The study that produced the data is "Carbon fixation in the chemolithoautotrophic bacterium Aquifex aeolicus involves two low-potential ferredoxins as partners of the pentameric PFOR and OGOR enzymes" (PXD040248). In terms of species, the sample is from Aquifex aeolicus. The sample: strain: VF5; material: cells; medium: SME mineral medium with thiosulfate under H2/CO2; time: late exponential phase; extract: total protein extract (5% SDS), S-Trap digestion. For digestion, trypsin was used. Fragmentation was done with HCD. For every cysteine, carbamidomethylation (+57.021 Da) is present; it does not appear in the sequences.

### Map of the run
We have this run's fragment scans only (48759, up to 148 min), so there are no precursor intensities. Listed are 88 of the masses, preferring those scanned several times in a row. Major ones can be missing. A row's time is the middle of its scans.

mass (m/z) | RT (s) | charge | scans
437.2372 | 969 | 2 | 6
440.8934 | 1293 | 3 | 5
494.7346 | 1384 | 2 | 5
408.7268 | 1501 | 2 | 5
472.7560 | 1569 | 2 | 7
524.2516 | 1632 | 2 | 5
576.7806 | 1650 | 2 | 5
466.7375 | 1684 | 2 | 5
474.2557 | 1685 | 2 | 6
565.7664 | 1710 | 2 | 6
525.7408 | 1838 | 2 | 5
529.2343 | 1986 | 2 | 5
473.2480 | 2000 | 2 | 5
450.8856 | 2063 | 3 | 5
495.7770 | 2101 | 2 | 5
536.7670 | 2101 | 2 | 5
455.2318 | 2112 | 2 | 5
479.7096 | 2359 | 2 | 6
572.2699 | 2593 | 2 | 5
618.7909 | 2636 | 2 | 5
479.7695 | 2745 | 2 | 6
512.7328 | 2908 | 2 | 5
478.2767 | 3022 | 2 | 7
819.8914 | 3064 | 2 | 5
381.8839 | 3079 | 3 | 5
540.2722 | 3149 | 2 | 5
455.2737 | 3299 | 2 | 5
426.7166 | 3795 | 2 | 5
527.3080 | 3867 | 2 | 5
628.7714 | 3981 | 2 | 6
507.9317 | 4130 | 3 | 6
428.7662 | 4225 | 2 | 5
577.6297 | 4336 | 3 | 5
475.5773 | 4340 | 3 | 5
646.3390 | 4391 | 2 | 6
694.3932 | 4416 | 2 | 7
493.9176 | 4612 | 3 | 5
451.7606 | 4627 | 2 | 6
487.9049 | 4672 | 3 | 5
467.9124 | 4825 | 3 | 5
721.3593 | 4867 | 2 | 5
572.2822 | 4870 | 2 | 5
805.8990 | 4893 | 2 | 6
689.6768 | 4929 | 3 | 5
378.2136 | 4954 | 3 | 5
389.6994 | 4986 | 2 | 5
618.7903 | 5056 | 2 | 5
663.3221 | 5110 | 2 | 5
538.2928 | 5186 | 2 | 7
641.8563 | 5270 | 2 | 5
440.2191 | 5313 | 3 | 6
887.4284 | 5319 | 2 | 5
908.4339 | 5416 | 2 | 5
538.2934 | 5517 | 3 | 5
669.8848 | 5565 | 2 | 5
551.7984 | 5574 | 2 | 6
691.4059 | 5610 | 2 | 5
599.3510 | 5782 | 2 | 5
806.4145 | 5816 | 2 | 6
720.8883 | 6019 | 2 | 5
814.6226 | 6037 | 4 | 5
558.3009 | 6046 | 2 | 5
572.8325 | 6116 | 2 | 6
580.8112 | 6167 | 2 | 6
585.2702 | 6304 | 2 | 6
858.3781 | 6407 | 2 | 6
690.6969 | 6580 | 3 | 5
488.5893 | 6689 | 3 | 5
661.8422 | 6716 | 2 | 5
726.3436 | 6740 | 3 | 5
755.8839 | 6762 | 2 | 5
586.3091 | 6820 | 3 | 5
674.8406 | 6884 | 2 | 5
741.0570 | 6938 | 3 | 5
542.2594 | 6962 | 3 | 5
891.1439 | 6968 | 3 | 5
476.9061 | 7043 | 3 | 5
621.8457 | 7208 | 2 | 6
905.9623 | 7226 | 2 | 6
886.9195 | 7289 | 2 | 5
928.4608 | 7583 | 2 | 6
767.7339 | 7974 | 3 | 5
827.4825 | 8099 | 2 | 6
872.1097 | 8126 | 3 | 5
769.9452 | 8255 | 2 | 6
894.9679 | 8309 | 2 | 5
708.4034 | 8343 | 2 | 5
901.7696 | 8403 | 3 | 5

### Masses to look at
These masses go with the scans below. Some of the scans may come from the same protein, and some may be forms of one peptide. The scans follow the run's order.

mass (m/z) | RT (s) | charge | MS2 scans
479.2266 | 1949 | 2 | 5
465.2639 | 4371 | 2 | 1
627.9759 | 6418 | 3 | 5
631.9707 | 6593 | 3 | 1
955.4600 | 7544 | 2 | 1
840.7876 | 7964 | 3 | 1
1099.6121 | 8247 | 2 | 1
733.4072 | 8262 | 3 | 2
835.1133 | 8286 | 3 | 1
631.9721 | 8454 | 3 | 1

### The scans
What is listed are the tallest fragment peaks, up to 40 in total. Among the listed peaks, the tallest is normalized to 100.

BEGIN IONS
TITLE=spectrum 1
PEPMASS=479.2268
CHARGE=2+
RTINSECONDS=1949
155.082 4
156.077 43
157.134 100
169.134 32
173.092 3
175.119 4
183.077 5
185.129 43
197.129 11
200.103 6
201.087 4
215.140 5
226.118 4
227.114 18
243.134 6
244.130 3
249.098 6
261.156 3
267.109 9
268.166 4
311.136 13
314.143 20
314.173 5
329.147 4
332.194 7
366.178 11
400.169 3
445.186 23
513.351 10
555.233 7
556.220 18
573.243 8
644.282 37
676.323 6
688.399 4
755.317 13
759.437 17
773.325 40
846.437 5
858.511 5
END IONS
Peptide: ALEAQMSAH, probability 99%
Annotated peaks:
y1	156.077
y2	227.114
y3	314.143
y4	445.186
y5	573.243
y6	644.282
y7	773.325
b2	185.129
b3	314.173
y5-H2O	555.233
y5-NH3	556.220
y7-H2O	755.317
a2	157.134
int(EA-CO)	173.092
int(EA-H2O)	183.077
int(AQ)	200.103
int(EA)	201.087
int(LE-CO)	215.140
int(LE)	243.134
int(EAQ-H2O)	311.136
int(EAQ)	329.147

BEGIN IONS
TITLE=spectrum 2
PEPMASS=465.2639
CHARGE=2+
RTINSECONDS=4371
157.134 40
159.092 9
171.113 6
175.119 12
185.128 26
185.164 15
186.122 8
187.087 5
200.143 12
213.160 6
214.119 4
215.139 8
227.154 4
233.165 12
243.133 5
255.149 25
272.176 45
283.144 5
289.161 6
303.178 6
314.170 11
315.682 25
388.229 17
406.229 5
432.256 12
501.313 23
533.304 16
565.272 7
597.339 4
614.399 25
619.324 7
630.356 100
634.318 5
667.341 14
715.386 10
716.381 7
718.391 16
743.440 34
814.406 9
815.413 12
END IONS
Peptide: WLPTTVGR, probability 99%
Annotated peaks:
y1	175.119
y4	432.256
y5	533.304
y6	630.356
y6^2	315.682
y7	743.440
a2	272.176
W immonium	159.092
Likely co-fragmented peptide: ALEIIVNR, 2+, precursor 464.28. Ions: b2 185.128, y2 289.161, b3 314.170, y3 388.229, y4 501.313, y5 614.399

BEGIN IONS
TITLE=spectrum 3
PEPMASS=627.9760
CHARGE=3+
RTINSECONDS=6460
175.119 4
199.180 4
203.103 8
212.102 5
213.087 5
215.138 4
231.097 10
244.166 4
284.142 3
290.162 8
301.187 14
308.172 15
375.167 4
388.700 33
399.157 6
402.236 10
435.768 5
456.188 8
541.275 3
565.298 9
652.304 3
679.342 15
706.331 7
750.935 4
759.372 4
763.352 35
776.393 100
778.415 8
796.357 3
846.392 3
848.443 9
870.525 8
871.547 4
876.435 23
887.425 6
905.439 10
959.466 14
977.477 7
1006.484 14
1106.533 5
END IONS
Peptide: GLHPWDGITEPNYTGPK, probability 99%
Annotated peaks:
y2	244.166
y3	301.187
y4	402.236
y5	565.298
y6	679.342
y7	776.393
y7^2	388.700
y8	905.439
y9	1006.484
b3	308.172
b6	706.331
b7	763.352
b8	876.435
b9	977.477
b10	1106.533
y7-NH3	759.372
y8-H2O	887.425
b3-H2O	290.162
b9-H2O	959.466
a8	848.443
int(TE-CO)	203.103
int(PN)	212.102
int(TE-H2O)	213.087
int(IT)	215.138
int(TE)	231.097
int(PW)	284.142
int(PNY)	375.167
int(PWDG)	456.188

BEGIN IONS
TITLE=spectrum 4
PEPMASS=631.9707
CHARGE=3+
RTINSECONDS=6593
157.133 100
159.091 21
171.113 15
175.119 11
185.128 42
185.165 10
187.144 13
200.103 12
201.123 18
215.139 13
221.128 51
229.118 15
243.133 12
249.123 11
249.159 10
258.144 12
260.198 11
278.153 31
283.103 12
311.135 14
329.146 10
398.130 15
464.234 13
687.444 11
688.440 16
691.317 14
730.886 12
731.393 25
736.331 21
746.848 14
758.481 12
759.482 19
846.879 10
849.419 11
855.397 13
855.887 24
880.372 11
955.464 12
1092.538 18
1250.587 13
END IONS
Against scan 1, the neutral mass is about 936.45 Da heavier. The peaks in common include that scan's b2. Shifted by that mass: that scan's y1 to 1092.538 (y8 here), y3 to 1250.587 (y10 here).
Peptide: ALEAQMSAHTNLYWMK, probability 90%
Annotated peaks:
y2	278.153
y3	464.234
y7	955.464
y8	1092.538
y10	1250.587
y11^2	691.317
y14^2	855.397
b2	185.128
y12-NH3^2	746.848
y14-NH3^2	846.879
a2	157.133
int(AQ)	200.103
int(LE-CO)	215.139
int(LE)	243.133
int(EAQ-H2O)	311.135
int(EAQ)	329.146
W immonium	159.091

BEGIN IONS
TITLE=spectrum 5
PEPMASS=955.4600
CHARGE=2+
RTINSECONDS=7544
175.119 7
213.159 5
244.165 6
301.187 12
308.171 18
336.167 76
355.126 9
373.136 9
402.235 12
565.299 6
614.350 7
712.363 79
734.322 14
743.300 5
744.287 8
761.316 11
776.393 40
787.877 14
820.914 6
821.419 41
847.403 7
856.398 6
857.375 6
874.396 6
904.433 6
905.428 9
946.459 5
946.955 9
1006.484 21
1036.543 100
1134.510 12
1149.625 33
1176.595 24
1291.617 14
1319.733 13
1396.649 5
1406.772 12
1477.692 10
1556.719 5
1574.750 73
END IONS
Against scan 3, the neutral mass is about 28.00 Da heavier. The peaks in common include that scan's y2, y3, y4, y5, y7, y8 and y9. Shifted by that mass: scan 3's b3 to 336.167, b6 to 734.322, b8 to 904.433, b10 to 1134.510.
Peptide: [+27.9949]-GLHPWDGITEPNYTGPK, probability 85%
Annotated peaks:
y2	244.165
y3	301.187
y4	402.235
y5	565.299
y7	776.393
y8	905.428
y9	1006.484
y11	1176.595
y12	1291.617
y13	1477.692
y14	1574.750
y14^2	787.877
y15^2	856.398
b3	336.167
b6	734.322
b8	904.433
b10	1134.510
y15-H2O^2	847.403
a3	308.171
precursor-H2O^2	946.459
precursor-H2O^2+i	946.955

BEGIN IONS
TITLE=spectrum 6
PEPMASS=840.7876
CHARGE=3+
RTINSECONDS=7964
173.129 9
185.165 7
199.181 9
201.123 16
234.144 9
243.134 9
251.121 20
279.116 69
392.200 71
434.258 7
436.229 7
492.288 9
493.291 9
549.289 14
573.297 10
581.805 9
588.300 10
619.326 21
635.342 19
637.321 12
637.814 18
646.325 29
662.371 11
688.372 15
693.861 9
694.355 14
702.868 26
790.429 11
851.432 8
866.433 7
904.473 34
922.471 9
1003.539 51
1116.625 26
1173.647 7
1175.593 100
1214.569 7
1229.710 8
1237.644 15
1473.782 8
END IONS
Peptide: QGHIKPTWVDELIVNQIDTVSK, probability 99%
Annotated peaks:
y2	234.144
y4	434.258
y5	549.289
y6	662.371
y7	790.429
y8	904.473
y9	1003.539
y10	1116.625
y11	1229.710
y13	1473.782
b4	436.229
b10^2	581.805
b11^2	646.325
b12^2	702.868
b10-NH3^2	573.297
b11-H2O^2	637.321
b11-NH3^2	637.814
b12-H2O^2	693.861
b12-NH3^2	694.355
int(TV-CO)	173.129
int(TV)	201.123
int(EL)	243.134

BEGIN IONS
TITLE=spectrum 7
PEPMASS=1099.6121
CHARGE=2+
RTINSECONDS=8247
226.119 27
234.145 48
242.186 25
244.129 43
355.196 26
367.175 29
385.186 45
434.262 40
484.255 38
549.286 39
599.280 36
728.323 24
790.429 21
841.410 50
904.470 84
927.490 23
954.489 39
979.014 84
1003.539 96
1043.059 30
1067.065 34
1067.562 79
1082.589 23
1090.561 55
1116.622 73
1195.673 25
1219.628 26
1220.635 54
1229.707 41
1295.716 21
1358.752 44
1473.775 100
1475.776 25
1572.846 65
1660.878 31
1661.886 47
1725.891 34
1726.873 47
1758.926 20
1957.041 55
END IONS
Relative to scan 6, the neutral mass is about 322.13 Da lighter. Recurring here: that scan's y4, y5, y7, y8, y9, y10, y11 and y13.
Peptide: IKPTWVDELIVNQIDTVSK, probability 99%
Annotated peaks:
y2	234.145
y4	434.262
y5	549.286
y7	790.429
y8	904.470
y9	1003.539
y10	1116.622
y11	1229.707
y12	1358.752
y13	1473.775
y14	1572.846
y15	1758.926
y17	1957.041
y17^2	979.014
y18^2	1043.059
b2	242.186
b9	1082.589
b10	1195.673
int(PTW-H2O)	367.175
int(PTW)	385.186
int(PTWV)	484.255
int(PTWVD)	599.280
int(PTWVDE)	728.323

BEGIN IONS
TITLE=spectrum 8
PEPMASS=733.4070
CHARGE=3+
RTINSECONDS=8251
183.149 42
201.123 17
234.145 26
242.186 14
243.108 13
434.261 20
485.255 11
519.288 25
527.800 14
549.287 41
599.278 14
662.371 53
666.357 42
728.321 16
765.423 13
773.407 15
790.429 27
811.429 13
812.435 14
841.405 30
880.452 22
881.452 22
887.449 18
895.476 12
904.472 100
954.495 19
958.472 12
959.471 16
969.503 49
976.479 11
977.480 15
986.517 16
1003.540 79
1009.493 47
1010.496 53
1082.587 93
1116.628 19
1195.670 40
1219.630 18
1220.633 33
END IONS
The same neutral mass as scan 7, in a different charge state and at about the same time. The peaks in common include scan 7's b10, y2, y4, y5, y7, y8, y9 and y10.
Peptide: IKPTWVDELIVNQIDTVSK, probability 99%
Annotated peaks:
y2	234.145
y4	434.261
y5	549.287
y6	662.371
y7	790.429
y8	904.472
y9	1003.540
y10	1116.628
b2	242.186
b8	969.503
b8^2	485.255
b9	1082.587
b10	1195.670
y7-NH3	773.407
y8-NH3	887.449
y9-NH3	986.517
int(TV)	201.123
int(NQ)	243.108
int(PTWVD)	599.278
int(PTWVDE)	728.321

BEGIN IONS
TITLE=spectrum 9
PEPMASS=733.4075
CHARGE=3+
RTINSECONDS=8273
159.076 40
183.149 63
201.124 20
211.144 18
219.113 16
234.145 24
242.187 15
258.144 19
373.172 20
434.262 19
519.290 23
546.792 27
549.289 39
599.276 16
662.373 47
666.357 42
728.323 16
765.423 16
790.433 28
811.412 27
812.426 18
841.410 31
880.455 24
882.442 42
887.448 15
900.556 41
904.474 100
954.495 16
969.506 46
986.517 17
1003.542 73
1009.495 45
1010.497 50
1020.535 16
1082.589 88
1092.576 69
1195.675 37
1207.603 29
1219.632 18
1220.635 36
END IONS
Same precursor as scan 8 and at about the same time. Shared peaks include scan 8's b10, y2, y4, y5, y6, y7, y8 and y9.
Peptide: IKPTWVDELIVNQIDTVSK, probability 99%
Annotated peaks:
y2	234.145
y4	434.262
y5	549.289
y6	662.373
y7	790.433
y8	904.474
y9	1003.542
b2	242.187
b8	969.506
b9	1082.589
b10	1195.675
y8-NH3	887.448
y9-NH3	986.517
int(TV)	201.124
int(PTWVDE)	728.323

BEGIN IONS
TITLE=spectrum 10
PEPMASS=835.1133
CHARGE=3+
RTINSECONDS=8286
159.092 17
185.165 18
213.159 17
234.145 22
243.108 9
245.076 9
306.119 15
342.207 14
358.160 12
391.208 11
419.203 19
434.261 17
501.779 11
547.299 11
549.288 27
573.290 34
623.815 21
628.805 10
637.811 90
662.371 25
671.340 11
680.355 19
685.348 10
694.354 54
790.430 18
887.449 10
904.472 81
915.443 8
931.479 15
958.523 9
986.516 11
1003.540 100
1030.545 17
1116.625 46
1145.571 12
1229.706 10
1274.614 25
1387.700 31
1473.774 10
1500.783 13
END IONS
Relative to scan 6, the neutral mass is about 17.02 Da lighter. Recurring here: scan 6's y5, y6, y7, y8, y9, y10, y11 and y13. Shifted by that mass, divided by the ion's charge: that scan's b4 to 419.203, b10^2 to 573.290, b11^2 to 637.811, b12^2 to 694.354.
Peptide: [-17.0265]-QGHIKPTWVDELIVNQIDTVSK, probability 99%
Annotated peaks:
y2	234.145
y4	434.261
y5	549.288
y6	662.371
y7	790.430
y8	904.472
y9	1003.540
y10	1116.625
y11	1229.706
y13	1473.774
b3	306.119
b4	419.203
b5	547.299
b8	931.479
b9	1030.545
b10	1145.571
b10^2	573.290
b11	1274.614
b11^2	637.811
b12	1387.700
b12^2	694.354
b13	1500.783
y8-NH3	887.449
y9-NH3	986.516
b11-H2O^2	628.805
b12-H2O^2	685.348
a4	391.208
int(IV-CO)	185.165
int(IV)	213.159
int(NQ)	243.108
int(DE)	245.076
int(DEL)	358.160
W immonium	159.092

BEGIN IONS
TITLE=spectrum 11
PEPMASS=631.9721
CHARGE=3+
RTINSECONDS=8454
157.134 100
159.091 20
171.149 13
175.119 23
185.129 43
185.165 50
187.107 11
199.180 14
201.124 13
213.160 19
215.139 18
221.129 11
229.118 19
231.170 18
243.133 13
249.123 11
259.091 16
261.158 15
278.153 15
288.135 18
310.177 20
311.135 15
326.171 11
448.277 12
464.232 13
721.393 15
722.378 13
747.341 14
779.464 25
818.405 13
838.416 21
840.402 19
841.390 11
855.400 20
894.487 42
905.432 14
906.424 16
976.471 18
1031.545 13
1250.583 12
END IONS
Same precursor as scan 4, but 31 min later. Recurring here: scan 4's b2, y2, y3, y10 and y14^2.
Peptide: ALEAQMSAHTNLYWMK, probability 90%
Annotated peaks:
y2	278.153
y3	464.232
y10	1250.583
y14^2	855.400
b2	185.129
a2	157.134
W immonium	159.091

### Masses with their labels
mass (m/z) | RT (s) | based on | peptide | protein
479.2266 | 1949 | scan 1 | ALEAQMSAH | mbhL1
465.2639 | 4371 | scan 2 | WLPTTVGR | mbhL1
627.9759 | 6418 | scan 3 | GLHPWDGITEPNYTGPK | mbhL1
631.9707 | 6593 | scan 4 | ALEAQMSAHTNLYWMK | mbhL1
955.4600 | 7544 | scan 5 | [+27.9949]-GLHPWDGITEPNYTGPK | mbhL1
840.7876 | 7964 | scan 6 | QGHIKPTWVDELIVNQIDTVSK | mbhL1
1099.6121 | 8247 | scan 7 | IKPTWVDELIVNQIDTVSK | mbhL1
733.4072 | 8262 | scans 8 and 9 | IKPTWVDELIVNQIDTVSK | mbhL1
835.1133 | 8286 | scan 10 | [-17.0265]-QGHIKPTWVDELIVNQIDTVSK | mbhL1
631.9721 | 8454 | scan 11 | ALEAQMSAHTNLYWMK | mbhL1

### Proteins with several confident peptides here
- Scans 1, 2, 3, 4, 5, 6, 7, 8, 9, 10 and 11: 6 peptides of Hydrogenase large subunit (mbhL1, O66895). These scans cover residues 383-399, 445-466, 475-482 and 487-502 of its 633 residues.